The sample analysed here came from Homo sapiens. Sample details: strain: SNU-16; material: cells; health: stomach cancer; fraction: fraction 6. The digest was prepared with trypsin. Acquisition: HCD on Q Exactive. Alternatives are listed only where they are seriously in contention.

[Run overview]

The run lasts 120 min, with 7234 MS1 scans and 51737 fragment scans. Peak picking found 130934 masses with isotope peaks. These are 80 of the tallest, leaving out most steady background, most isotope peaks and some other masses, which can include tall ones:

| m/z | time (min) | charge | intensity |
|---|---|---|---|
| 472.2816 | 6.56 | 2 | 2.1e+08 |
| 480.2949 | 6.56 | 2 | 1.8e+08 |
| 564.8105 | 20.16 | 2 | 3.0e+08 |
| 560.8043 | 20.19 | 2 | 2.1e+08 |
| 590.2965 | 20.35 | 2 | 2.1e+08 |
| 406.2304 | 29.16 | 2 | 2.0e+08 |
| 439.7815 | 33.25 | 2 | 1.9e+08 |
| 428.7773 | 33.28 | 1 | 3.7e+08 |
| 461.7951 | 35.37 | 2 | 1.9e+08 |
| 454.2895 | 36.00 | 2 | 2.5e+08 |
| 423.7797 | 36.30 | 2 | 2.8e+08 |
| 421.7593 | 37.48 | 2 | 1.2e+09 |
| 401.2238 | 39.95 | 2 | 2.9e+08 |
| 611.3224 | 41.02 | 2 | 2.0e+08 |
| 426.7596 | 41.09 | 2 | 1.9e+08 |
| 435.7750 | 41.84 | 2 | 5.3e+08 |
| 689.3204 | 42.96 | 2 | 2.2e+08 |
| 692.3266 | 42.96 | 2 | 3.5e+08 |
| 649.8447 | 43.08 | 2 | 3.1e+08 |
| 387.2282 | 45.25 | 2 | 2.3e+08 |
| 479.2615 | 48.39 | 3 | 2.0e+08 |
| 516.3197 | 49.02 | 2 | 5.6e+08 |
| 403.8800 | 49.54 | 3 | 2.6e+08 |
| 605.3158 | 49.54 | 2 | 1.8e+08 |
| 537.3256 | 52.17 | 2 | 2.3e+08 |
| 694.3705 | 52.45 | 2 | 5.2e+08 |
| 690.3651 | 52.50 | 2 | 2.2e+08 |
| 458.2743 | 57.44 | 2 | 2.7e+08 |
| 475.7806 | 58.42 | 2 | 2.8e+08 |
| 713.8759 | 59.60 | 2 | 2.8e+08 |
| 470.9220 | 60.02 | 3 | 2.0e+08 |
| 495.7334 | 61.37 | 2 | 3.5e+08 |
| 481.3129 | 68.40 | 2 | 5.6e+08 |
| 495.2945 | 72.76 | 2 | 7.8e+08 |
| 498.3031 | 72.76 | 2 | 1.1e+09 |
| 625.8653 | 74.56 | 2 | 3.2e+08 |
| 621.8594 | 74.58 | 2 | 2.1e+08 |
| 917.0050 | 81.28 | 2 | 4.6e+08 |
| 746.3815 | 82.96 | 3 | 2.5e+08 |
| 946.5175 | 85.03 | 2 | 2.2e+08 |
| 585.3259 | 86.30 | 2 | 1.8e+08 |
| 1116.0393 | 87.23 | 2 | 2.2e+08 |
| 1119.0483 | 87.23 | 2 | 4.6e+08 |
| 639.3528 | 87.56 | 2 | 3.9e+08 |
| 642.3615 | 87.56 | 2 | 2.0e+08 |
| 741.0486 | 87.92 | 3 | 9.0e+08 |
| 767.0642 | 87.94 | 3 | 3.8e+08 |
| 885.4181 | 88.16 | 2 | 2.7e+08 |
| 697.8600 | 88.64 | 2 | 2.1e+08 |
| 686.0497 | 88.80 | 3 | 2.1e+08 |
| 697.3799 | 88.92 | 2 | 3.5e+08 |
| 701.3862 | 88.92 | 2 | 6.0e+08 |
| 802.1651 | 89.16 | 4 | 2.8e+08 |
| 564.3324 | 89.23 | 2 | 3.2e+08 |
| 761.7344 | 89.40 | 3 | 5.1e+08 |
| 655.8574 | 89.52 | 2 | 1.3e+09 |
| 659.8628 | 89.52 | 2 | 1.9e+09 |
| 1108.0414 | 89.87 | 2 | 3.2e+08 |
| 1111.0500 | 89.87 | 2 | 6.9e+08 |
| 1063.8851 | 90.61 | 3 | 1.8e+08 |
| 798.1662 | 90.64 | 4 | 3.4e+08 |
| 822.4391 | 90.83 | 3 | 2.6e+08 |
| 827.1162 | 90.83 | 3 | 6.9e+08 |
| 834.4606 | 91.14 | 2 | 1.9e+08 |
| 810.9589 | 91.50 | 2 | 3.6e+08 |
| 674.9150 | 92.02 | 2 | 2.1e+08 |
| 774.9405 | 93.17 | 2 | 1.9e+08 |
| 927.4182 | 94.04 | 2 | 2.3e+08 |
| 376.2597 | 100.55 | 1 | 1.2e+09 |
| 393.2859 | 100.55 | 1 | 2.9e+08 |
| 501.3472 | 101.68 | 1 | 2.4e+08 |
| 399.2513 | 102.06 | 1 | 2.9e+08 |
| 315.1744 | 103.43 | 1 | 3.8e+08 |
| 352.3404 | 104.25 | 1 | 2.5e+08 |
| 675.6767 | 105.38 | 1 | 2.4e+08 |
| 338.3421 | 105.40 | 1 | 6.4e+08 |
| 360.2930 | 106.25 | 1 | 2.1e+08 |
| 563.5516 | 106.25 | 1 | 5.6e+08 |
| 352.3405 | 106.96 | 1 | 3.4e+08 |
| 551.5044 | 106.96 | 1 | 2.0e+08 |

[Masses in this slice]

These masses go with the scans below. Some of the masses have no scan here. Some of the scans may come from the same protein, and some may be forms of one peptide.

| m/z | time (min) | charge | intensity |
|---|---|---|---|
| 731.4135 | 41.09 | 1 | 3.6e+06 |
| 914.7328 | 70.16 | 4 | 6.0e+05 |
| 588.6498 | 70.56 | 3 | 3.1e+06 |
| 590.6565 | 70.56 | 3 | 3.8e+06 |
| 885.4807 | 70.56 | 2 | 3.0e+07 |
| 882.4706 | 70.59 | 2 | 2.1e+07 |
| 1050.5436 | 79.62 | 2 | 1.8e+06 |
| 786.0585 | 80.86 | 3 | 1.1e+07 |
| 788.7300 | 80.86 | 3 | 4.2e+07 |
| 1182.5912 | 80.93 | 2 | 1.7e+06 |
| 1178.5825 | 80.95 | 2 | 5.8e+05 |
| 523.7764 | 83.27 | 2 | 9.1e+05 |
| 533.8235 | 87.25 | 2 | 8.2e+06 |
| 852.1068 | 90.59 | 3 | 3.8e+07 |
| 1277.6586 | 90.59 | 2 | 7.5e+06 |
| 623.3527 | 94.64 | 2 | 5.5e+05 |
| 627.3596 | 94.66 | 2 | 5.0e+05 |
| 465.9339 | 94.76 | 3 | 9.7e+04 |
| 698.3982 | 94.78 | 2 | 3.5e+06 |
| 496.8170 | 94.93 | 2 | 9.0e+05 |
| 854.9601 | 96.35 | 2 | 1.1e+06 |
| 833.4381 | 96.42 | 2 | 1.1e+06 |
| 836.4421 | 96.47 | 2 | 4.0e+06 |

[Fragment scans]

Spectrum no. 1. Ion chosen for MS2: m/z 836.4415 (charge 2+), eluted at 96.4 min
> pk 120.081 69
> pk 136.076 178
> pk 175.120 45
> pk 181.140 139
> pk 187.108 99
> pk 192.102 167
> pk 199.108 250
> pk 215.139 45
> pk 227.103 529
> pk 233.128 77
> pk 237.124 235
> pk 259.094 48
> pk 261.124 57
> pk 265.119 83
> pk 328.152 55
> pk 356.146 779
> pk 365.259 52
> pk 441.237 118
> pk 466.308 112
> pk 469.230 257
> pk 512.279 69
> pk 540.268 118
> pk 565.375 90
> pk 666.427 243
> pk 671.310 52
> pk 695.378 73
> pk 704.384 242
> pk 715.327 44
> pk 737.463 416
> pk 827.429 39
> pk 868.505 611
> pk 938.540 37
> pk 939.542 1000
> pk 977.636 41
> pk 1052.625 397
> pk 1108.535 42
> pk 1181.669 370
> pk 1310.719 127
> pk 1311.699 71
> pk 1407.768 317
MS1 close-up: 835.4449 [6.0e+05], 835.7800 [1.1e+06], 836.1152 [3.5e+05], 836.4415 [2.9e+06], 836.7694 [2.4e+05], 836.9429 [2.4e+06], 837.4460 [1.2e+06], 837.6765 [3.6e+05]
ID: YTPEEIAMATVTALR[Label:13C(6)] - almost certain
Fragment ions:
181.140,y1
365.259,y3
466.308,y4
565.375,y5
666.427,y6
737.463,y7
868.505,y8
939.542,y9
1052.625,y10
1181.669,y11
1310.719,y12
1407.768,y13
704.384,y13++
265.119,b2
695.378,y13-H2O++
715.327,b6-H2O
237.124,a2
827.429,p-H2O++
199.108,internal-TP
227.103,internal-PE
259.094,internal-EE
328.152,internal-TPE
356.146,internal-PEE
469.230,internal-PEEI
540.268,internal-PEEIA
671.310,internal-PEEIAM
136.076,immonium Y

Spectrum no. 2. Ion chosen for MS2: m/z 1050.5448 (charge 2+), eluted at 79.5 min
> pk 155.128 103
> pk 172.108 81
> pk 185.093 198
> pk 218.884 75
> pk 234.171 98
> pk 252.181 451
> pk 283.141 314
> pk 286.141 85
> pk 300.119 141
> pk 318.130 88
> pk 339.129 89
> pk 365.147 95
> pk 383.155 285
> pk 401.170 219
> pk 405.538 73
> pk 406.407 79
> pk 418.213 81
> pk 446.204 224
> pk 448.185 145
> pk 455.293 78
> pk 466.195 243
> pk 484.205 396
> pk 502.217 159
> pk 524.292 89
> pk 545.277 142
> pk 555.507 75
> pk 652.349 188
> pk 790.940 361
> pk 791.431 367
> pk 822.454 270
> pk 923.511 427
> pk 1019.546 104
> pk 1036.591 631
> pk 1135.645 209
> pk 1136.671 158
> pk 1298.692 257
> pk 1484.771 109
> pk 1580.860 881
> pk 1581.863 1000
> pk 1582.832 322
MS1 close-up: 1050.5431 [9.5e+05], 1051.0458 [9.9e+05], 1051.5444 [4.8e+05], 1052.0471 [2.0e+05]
ID: ESTTTPGQYVLTGLQSGQPK[Label:13C(6)15N(2)] - almost certain
Fragment ions:
155.128,y1
252.181,y2
524.292,y5
652.349,y6
822.454,y8
923.511,y9
1036.591,y10
1135.645,y11
1580.860,y15
790.940,y15++
318.130,b3
234.171,y2-H2O
1019.546,y10-NH3
300.119,b3-H2O
401.170,b4-H2O
502.217,b5-H2O
283.141,internal-PGQ
446.204,internal-PGQY
545.277,internal-PGQYV
1581.863,y15 isotope

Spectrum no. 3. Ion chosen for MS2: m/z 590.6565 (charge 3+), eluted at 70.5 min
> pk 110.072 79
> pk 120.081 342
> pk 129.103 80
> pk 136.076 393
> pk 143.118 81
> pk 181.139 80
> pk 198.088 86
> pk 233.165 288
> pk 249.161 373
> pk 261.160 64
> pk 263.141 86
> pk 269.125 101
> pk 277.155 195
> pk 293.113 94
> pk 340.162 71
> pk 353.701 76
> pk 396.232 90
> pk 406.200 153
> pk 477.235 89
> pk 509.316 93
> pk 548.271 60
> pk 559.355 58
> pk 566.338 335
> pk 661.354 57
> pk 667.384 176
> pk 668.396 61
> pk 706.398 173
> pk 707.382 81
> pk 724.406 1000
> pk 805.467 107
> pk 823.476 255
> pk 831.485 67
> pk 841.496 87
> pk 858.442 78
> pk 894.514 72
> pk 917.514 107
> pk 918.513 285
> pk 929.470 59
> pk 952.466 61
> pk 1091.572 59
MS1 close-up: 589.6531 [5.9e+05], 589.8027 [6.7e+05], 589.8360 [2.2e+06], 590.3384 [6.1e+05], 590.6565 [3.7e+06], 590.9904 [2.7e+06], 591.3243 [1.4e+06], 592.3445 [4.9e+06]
ID: IYELAAGGTAVGTGLNTR[Label:13C(6)] - almost certain
Fragment ions:
181.139,y1
396.232,y3
509.316,y4
566.338,y5
667.384,y6
724.406,y7
823.476,y8
894.514,y9
277.155,b2
406.200,b3
661.354,b6
706.398,y7-H2O
707.382,y7-NH3
353.701,y7-H2O++
805.467,y8-H2O
858.442,b9-H2O
929.470,b10-H2O
249.161,a2
293.113,internal-YE
477.235,internal-YELA
136.076,immonium Y

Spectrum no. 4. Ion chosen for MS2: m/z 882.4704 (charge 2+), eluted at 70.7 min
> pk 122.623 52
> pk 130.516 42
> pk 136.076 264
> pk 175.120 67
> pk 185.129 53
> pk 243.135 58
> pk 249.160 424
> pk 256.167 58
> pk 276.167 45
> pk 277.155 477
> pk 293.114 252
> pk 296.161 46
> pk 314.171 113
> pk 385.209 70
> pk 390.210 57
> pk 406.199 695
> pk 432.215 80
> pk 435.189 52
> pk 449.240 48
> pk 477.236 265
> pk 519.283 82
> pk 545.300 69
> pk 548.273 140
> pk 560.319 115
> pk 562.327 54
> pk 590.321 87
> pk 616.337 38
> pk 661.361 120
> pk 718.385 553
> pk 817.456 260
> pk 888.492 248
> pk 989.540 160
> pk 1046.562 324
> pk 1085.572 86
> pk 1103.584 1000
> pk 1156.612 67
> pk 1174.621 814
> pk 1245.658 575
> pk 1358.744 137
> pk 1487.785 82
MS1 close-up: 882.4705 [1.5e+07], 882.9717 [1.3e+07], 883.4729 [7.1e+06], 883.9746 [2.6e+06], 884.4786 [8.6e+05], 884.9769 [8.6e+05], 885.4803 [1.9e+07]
Against scan 3, this peptide measures about 6.02 Da lighter. The peaks in common include scan 3's b2, b3 and b6. Moved by the same mass: scan 3's y1 to 175.120, y3 to 390.210, y5 to 560.319, y8 to 817.456, y9 to 888.492.
ID: IYELAAGGTAVGTGLNTR - almost certain
Fragment ions:
175.120,y1
276.167,y2
390.210,y3
560.319,y5
817.456,y8
888.492,y9
989.540,y10
1174.621,y13
1245.658,y14
1358.744,y15
1487.785,y16
277.155,b2
406.199,b3
519.283,b4
590.321,b5
661.361,b6
718.385,b7
1046.562,b11
1103.584,b12
1156.612,y13-H2O
1085.572,b12-H2O
249.160,a2
562.327,a5
185.129,internal-LA
243.135,internal-EL
256.167,internal-LAA
293.114,internal-YE
296.161,internal-ELA-H2O
314.171,internal-ELA
385.209,internal-ELAA
477.236,internal-YELA
136.076,immonium Y

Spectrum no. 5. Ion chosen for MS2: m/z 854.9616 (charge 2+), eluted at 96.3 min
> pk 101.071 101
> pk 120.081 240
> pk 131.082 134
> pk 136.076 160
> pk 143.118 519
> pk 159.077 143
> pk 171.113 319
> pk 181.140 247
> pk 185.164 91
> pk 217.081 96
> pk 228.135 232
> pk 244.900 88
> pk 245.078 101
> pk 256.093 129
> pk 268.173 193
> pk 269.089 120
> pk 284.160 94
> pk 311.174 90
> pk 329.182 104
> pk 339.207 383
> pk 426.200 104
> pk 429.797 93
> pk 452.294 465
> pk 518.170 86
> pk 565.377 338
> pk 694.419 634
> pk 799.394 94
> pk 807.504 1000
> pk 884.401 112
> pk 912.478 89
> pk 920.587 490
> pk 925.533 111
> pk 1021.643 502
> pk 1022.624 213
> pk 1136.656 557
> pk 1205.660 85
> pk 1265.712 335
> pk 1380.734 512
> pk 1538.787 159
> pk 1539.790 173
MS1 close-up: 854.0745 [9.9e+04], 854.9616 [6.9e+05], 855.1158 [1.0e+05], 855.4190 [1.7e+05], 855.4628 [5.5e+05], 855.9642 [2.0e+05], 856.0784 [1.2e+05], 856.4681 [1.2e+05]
ID: GLGTDEDTLIEILASR[Label:13C(6)] - almost certain
Fragment ions:
181.140,y1
268.173,y2
339.207,y3
452.294,y4
565.377,y5
694.419,y6
807.504,y7
920.587,y8
1021.643,y9
1136.656,y10
1265.712,y11
1380.734,y12
1538.787,y14
171.113,b2
228.135,b3
329.182,b4
311.174,b4-H2O
426.200,b5-H2O
884.401,b9-H2O
143.118,a2
131.082,internal-GT-CO
159.077,internal-GT
217.081,internal-TD
245.078,internal-DE
1539.790,y14 isotope

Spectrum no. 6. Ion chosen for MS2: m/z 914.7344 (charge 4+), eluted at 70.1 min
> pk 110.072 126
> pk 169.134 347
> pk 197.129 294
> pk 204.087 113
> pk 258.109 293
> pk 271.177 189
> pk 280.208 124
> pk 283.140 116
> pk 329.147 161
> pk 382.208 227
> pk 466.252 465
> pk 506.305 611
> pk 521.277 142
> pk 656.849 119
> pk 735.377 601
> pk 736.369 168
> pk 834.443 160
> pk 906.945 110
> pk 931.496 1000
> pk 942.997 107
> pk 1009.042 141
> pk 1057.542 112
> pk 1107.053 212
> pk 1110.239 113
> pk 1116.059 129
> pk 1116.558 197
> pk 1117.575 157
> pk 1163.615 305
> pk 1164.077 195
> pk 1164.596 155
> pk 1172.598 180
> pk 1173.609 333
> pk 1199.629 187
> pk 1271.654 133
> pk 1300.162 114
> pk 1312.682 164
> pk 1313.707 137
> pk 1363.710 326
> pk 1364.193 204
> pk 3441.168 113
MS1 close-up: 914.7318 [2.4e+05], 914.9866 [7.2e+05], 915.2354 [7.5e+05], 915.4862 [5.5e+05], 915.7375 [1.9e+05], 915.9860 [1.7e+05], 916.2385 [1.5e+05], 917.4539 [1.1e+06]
ID: EGAAPGAAR[Label:13C(6)]PTAPNAQTPSHLGATLPVGQPVGGDPEVR[Label:13C(6)] - highly likely
Fragment ions:
280.208,y2
506.305,y4
735.377,y7
834.443,y8
931.496,y9
466.252,y9++
1116.558,y11
1312.682,y13
656.849,y13++
258.109,b3
329.147,b4
1116.059,b24++
1172.598,b25++
521.277,y10-H2O++
1107.053,b24-H2O++
1163.615,b25-H2O++
169.134,internal-PV-CO
197.129,internal-PV
283.140,internal-APN
382.208,internal-PVGQ
110.072,immonium H

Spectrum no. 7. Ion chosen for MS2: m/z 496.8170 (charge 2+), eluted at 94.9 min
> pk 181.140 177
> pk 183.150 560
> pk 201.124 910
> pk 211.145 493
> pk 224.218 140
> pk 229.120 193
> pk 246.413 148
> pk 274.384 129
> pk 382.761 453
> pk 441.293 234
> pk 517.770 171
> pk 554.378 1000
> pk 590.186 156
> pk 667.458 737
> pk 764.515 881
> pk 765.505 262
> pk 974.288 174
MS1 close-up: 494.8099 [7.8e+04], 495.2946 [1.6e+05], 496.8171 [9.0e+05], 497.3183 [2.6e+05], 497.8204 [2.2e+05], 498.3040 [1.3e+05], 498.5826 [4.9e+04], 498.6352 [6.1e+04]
ID: DLPLLLFR[Label:13C(6)] - almost certain
Fragment ions:
181.140,y1
441.293,y3
554.378,y4
667.458,y5
764.515,y6
382.761,y6++
229.120,b2
201.124,a2
183.150,internal-LP-CO
211.145,internal-LP

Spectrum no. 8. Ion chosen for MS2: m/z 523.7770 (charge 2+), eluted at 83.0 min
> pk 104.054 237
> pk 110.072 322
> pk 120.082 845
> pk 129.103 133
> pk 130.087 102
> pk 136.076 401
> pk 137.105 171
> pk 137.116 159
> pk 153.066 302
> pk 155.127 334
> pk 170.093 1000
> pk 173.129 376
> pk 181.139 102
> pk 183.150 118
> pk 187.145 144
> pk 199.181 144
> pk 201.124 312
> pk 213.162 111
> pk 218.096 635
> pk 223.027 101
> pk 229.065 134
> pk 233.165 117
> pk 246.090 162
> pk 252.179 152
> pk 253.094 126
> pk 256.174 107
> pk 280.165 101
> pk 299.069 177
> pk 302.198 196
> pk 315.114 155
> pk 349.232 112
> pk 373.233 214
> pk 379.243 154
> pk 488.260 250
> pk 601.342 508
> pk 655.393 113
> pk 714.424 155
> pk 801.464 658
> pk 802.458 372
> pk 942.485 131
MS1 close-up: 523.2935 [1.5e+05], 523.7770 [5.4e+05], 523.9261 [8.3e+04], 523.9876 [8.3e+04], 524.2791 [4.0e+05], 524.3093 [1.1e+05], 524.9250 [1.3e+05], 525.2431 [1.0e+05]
ID: NMSIIDAFK[Label:13C(6)15N(2)] - almost certain
Fragment ions:
155.127,y1
302.198,y2
373.233,y3
488.260,y4
601.342,y5
714.424,y6
801.464,y7
246.090,b2
137.116,y1-H2O
229.065,b2-NH3
315.114,b3-H2O
218.096,a2
173.129,internal-SI-CO
201.124,internal-SI
104.054,immonium M
120.082,immonium F

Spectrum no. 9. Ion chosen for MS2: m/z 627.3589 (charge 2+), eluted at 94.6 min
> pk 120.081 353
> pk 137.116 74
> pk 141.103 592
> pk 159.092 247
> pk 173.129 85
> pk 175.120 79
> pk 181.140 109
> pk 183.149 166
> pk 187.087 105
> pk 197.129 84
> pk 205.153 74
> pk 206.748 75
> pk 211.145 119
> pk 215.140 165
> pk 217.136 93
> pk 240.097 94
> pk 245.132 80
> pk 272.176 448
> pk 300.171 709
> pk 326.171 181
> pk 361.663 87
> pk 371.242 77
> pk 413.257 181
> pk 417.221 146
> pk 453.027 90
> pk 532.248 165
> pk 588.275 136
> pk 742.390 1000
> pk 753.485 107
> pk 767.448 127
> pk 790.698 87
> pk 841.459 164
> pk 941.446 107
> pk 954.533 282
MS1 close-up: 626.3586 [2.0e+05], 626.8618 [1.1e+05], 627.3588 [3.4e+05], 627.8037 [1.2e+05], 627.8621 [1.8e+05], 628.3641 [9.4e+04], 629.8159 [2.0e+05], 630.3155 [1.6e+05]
ID: IWLVPIDFDK[Label:13C(6)15N(2)] - almost certain
Fragment ions:
417.221,y3
532.248,y4
742.390,y6
841.459,y7
954.533,y8
300.171,b2
413.257,b3
137.116,y1-H2O
272.176,a2
183.149,internal-PI-CO
197.129,internal-VP
211.145,internal-PI
326.171,internal-PID
120.081,immonium F
159.092,immonium W

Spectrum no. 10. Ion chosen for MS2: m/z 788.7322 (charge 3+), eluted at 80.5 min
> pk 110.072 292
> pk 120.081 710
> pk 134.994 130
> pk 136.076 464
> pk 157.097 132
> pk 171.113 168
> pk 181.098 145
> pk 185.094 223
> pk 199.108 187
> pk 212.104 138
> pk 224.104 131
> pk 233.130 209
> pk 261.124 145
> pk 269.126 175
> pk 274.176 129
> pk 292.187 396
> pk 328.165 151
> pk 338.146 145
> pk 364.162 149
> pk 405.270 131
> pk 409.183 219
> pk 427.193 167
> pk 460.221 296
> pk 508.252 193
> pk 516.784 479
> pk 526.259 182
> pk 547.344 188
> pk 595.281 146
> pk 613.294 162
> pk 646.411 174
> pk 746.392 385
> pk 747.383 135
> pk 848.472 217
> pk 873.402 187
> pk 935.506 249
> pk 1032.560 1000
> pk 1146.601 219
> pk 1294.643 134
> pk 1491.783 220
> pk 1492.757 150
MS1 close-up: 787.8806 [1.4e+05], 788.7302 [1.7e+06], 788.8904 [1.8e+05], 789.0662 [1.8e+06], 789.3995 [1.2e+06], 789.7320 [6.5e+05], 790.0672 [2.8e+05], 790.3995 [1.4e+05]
ID: GGPGSAVSPYPTFNPSSDVAALHK[Label:13C(6)15N(2)] - almost certain
Fragment ions:
292.187,y2
405.270,y3
547.344,y5
274.176,y5++
646.411,y6
848.472,y8
935.506,y9
1032.560,y10
516.784,y10++
1146.601,y11
1491.783,y14
746.392,y14++
212.104,b3
269.126,b4
427.193,b6
526.259,b7
613.294,b8
873.402,b10
338.146,b5-H2O
409.183,b6-H2O
508.252,b7-H2O
595.281,b8-H2O
157.097,internal-SP-CO
171.113,internal-AV
181.098,internal-PT-H2O
185.094,internal-SP
199.108,internal-PT
233.130,internal-PY-CO
261.124,internal-PY
460.221,internal-PTFN
110.072,immonium H
120.081,immonium F
136.076,immonium Y

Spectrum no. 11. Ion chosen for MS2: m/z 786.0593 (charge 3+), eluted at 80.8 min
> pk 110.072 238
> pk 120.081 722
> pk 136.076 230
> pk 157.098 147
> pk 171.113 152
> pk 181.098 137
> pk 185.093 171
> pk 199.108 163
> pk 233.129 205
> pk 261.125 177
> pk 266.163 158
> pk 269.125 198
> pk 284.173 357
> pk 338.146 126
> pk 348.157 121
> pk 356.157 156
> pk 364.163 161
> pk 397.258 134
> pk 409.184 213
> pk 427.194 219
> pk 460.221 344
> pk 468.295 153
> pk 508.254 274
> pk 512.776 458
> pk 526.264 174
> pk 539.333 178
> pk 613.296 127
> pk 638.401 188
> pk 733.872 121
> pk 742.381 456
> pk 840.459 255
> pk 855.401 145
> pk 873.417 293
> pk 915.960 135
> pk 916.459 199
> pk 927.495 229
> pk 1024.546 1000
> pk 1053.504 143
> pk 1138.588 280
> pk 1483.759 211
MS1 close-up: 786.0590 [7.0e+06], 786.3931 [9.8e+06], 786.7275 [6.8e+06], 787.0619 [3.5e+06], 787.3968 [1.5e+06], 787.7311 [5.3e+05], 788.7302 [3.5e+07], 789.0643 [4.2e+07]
Compared with scan 10, the neutral mass is about 8.02 Da lighter. The peaks in common include that scan's b4, b6, b7, b8 and b10. Shifted by that mass: scan 10's y2 to 284.173, y3 to 397.258, y5 to 539.333, y6 to 638.401, y8 to 840.459.
ID: GGPGSAVSPYPTFNPSSDVAALHK - almost certain
Fragment ions:
284.173,y2
397.258,y3
468.295,y4
539.333,y5
638.401,y6
840.459,y8
927.495,y9
1024.546,y10
512.776,y10++
1138.588,y11
1483.759,y14
742.381,y14++
915.960,y17++
269.125,b4
356.157,b5
427.194,b6
526.264,b7
613.296,b8
873.417,b10
266.163,y2-H2O
733.872,y14-NH3++
338.146,b5-H2O
409.184,b6-H2O
508.254,b7-H2O
855.401,b10-H2O
1053.504,b12-H2O
157.098,internal-SP-CO
171.113,internal-AV
181.098,internal-PT-H2O
185.093,internal-SP
199.108,internal-PT
233.129,internal-PY-CO
261.125,internal-PY
348.157,internal-SPY
460.221,internal-PTFN
110.072,immonium H
120.081,immonium F
136.076,immonium Y
916.459,y17++ isotope

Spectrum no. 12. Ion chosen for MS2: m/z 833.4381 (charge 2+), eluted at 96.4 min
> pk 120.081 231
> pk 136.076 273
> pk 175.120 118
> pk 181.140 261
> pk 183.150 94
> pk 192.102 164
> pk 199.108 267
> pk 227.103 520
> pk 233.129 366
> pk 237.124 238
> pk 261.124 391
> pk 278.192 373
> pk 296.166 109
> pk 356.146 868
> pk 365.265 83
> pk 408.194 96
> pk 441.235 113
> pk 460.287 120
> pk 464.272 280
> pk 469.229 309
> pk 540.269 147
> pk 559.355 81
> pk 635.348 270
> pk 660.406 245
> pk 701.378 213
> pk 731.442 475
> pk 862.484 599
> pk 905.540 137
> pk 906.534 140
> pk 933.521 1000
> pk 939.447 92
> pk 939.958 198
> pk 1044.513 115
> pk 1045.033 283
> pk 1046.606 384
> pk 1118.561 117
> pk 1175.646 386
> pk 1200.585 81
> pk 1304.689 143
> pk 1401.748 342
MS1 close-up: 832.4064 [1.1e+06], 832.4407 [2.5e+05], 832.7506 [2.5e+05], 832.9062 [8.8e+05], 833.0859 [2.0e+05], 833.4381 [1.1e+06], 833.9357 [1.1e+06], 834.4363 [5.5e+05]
Compared with scan 1, this peptide measures about 6.01 Da lighter. Moved by the same mass: scan 1's y5 to 559.355, y6 to 660.406, y7 to 731.442, y8 to 862.484, y9 to 933.521.
ID: YTPEEIAMATVTALR - highly likely
Fragment ions:
175.120,y1
460.287,y4
559.355,y5
660.406,y6
731.442,y7
862.484,y8
933.521,y9
1046.606,y10
1175.646,y11
1304.689,y12
1401.748,y13
701.378,y13++
237.124,a2
199.108,internal-TP
227.103,internal-PE
356.146,internal-PEE
469.229,internal-PEEI
540.269,internal-PEEIA
136.076,immonium Y

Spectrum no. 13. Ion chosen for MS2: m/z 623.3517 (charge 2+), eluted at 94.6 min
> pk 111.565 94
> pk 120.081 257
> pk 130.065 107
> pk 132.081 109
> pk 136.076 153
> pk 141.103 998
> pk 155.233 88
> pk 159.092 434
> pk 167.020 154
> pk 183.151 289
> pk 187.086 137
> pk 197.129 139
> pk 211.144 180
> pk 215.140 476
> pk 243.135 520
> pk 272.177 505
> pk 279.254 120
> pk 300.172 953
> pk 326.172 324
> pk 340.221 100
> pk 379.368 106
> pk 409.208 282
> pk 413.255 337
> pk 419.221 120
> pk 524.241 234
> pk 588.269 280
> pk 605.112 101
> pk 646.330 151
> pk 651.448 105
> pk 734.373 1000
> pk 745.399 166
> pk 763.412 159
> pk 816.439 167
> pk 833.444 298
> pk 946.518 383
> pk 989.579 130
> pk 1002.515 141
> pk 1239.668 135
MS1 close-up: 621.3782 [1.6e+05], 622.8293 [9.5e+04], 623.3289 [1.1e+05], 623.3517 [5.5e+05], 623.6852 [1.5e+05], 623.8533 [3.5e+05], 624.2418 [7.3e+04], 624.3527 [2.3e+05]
Relative to scan 9, this peptide measures about 8.01 Da lighter. The peaks in common include that scan's b2 and b3. Moved by the same mass: scan 9's y3 to 409.208, y4 to 524.241, y6 to 734.373, y7 to 833.444, y8 to 946.518.
ID: IWLVPIDFDK - almost certain
Fragment ions:
409.208,y3
524.241,y4
734.373,y6
833.444,y7
946.518,y8
300.172,b2
413.255,b3
272.177,a2
183.151,internal-PI-CO
197.129,internal-VP
211.144,internal-PI
326.172,internal-PID
588.269,internal-PIDFD
120.081,immonium F
159.092,immonium W

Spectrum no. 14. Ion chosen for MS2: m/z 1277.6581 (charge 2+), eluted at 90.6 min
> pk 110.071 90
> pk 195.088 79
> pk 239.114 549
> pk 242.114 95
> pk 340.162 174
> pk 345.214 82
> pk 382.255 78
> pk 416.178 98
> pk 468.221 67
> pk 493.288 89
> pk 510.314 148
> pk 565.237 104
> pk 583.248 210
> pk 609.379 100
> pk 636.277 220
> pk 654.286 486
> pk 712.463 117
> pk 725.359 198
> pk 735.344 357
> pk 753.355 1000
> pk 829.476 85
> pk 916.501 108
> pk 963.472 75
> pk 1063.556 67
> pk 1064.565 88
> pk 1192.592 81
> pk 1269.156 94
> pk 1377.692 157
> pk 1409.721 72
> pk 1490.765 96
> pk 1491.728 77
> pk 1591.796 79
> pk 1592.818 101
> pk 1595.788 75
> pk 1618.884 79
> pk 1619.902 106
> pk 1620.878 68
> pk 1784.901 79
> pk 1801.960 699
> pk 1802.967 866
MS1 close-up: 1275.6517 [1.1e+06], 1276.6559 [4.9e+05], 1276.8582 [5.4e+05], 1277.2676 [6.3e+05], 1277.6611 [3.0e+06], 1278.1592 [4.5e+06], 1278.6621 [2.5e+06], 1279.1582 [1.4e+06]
ID: THTQDAVPLTLGQEFSGYVQQVK[Label:13C(6)15N(2)] - almost certain
Fragment ions:
382.255,y3
510.314,y4
609.379,y5
916.501,y8
1377.692,y12
1490.765,y13
1801.960,y16
239.114,b2
340.162,b3
468.221,b4
583.248,b5
654.286,b6
753.355,b7
493.288,y4-NH3
565.237,b5-H2O
636.277,b6-H2O
735.344,b7-H2O
725.359,a7
416.178,internal-TQDA
110.071,immonium H
1802.967,y16 isotope

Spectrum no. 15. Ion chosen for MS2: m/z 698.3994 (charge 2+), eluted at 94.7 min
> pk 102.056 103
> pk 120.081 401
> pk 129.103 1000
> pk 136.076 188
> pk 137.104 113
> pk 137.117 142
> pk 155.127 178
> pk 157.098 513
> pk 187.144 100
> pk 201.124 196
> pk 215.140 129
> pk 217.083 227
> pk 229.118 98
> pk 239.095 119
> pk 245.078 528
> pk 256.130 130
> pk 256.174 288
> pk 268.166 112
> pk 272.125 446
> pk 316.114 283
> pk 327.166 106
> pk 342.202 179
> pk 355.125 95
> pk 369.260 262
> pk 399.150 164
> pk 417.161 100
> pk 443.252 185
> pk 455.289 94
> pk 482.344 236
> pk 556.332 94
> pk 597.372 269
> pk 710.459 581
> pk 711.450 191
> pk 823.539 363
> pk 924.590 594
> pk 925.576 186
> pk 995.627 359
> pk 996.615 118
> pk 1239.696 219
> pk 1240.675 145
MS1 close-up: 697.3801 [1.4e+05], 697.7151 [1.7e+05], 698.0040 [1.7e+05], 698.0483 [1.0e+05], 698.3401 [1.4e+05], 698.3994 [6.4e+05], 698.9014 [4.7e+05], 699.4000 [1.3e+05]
ID: GVDEATIIDILTK[Label:13C(6)15N(2)] - almost certain
Fragment ions:
155.127,y1
256.174,y2
369.260,y3
482.344,y4
597.372,y5
710.459,y6
823.539,y7
924.590,y8
995.627,y9
1239.696,y11
157.098,b2
272.125,b3
137.117,y1-H2O
129.103,a2
187.144,internal-TI-CO
201.124,internal-ID-CO
215.140,internal-TI
217.083,internal-DE-CO
229.118,internal-ID
245.078,internal-DE
316.114,internal-DEA
342.202,internal-IID
417.161,internal-DEAT
443.252,internal-TIID
455.289,internal-IIDI
102.056,immonium E

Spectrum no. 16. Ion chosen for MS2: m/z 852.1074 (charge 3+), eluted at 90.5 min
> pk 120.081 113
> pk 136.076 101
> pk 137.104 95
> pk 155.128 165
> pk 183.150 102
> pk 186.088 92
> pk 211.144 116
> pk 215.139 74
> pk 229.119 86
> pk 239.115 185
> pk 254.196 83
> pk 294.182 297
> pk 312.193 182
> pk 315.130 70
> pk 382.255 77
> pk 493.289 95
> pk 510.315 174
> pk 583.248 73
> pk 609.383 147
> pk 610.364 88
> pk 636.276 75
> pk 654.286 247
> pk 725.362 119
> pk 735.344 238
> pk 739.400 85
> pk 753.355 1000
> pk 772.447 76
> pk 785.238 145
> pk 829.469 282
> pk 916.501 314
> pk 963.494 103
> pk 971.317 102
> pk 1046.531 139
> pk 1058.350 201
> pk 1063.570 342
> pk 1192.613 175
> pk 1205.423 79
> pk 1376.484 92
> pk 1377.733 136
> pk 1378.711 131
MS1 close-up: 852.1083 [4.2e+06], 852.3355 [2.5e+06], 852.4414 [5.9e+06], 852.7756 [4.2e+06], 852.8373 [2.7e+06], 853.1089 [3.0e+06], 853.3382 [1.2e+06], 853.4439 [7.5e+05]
The same neutral mass as scan 14, in a different charge state and at about the same time. Recurring here: scan 14's b2, b5, b6, b7, y3, y4, y5 and y8.
ID: THTQDAVPLTLGQEFSGYVQQVK[Label:13C(6)15N(2)] - almost certain
Fragment ions:
155.128,y1
254.196,y2
382.255,y3
510.315,y4
609.383,y5
772.447,y6
829.469,y7
916.501,y8
1063.570,y9
1192.613,y10
239.115,b2
583.248,b5
654.286,b6
753.355,b7
963.494,b9
493.289,y4-NH3
636.276,b6-H2O
735.344,b7-H2O
1046.531,b10-H2O
725.362,a7
183.150,internal-PL-CO
186.088,internal-GQ
211.144,internal-PL
215.139,internal-LT
294.182,internal-PLT-H2O
312.193,internal-PLT
315.130,internal-QDA
120.081,immonium F
136.076,immonium Y

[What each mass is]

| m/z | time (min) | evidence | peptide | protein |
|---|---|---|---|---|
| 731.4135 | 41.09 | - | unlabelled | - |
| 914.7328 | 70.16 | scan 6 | EGAAPGAAR[Label:13C(6)]PTAPNAQTPSHLGATLPVGQPVGGDPEVR[Label:13C(6)] | SHC1 |
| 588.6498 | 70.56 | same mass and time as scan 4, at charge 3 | IYELAAGGTAVGTGLNTR | FH |
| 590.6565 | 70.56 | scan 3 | IYELAAGGTAVGTGLNTR[Label:13C(6)] | FH |
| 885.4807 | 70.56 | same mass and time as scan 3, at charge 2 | IYELAAGGTAVGTGLNTR[Label:13C(6)] | FH |
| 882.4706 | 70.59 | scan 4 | IYELAAGGTAVGTGLNTR | FH |
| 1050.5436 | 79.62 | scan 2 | ESTTTPGQYVLTGLQSGQPK[Label:13C(6)15N(2)] | SHC1 |
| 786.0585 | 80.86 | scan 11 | GGPGSAVSPYPTFNPSSDVAALHK | ANXA1 |
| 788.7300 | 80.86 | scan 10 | GGPGSAVSPYPTFNPSSDVAALHK[Label:13C(6)15N(2)] | ANXA1 |
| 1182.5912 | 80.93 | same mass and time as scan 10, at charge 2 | GGPGSAVSPYPTFNPSSDVAALHK[Label:13C(6)15N(2)] | ANXA1 |
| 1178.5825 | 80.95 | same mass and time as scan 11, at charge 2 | GGPGSAVSPYPTFNPSSDVAALHK | ANXA1 |
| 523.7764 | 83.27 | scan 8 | NMSIIDAFK[Label:13C(6)15N(2)] | MRE11 |
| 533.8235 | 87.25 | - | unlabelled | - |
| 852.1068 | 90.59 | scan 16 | THTQDAVPLTLGQEFSGYVQQVK[Label:13C(6)15N(2)] | FH |
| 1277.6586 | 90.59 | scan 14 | THTQDAVPLTLGQEFSGYVQQVK[Label:13C(6)15N(2)] | FH |
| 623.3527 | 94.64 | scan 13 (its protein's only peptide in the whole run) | IWLVPIDFDK | BEND3 (rests on one peptide) |
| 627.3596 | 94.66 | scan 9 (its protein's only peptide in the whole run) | IWLVPIDFDK[Label:13C(6)15N(2)] | BEND3 (rests on one peptide) |
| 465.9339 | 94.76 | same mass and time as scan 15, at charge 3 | GVDEATIIDILTK[Label:13C(6)15N(2)] | ANXA1 |
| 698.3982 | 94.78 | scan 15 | GVDEATIIDILTK[Label:13C(6)15N(2)] | ANXA1 |
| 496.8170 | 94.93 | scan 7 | DLPLLLFR[Label:13C(6)] | PHGDH |
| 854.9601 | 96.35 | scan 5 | GLGTDEDTLIEILASR[Label:13C(6)] | ANXA1 |
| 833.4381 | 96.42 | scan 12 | YTPEEIAMATVTALR | ALDOC |
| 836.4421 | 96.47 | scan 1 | YTPEEIAMATVTALR[Label:13C(6)] | ALDOC |

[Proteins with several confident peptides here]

- Scans 2 and 6: 2 peptides of SHC-transforming protein 1 (SHC1, P29353). These scans cover residues 370-407 and 512-531 of its 583 residues.
- Scans 3, 4, 14 and 16: 2 peptides of Fumarate hydratase, mitochondrial (FH, P07954). These scans cover residues 234-256 and 269-286 of its 510 residues.
- Scans 5, 10, 11 and 15: 3 peptides of Annexin A1 (ANXA1, P04083). These scans cover residues 30-53, 59-71 and 129-144 of its 346 residues.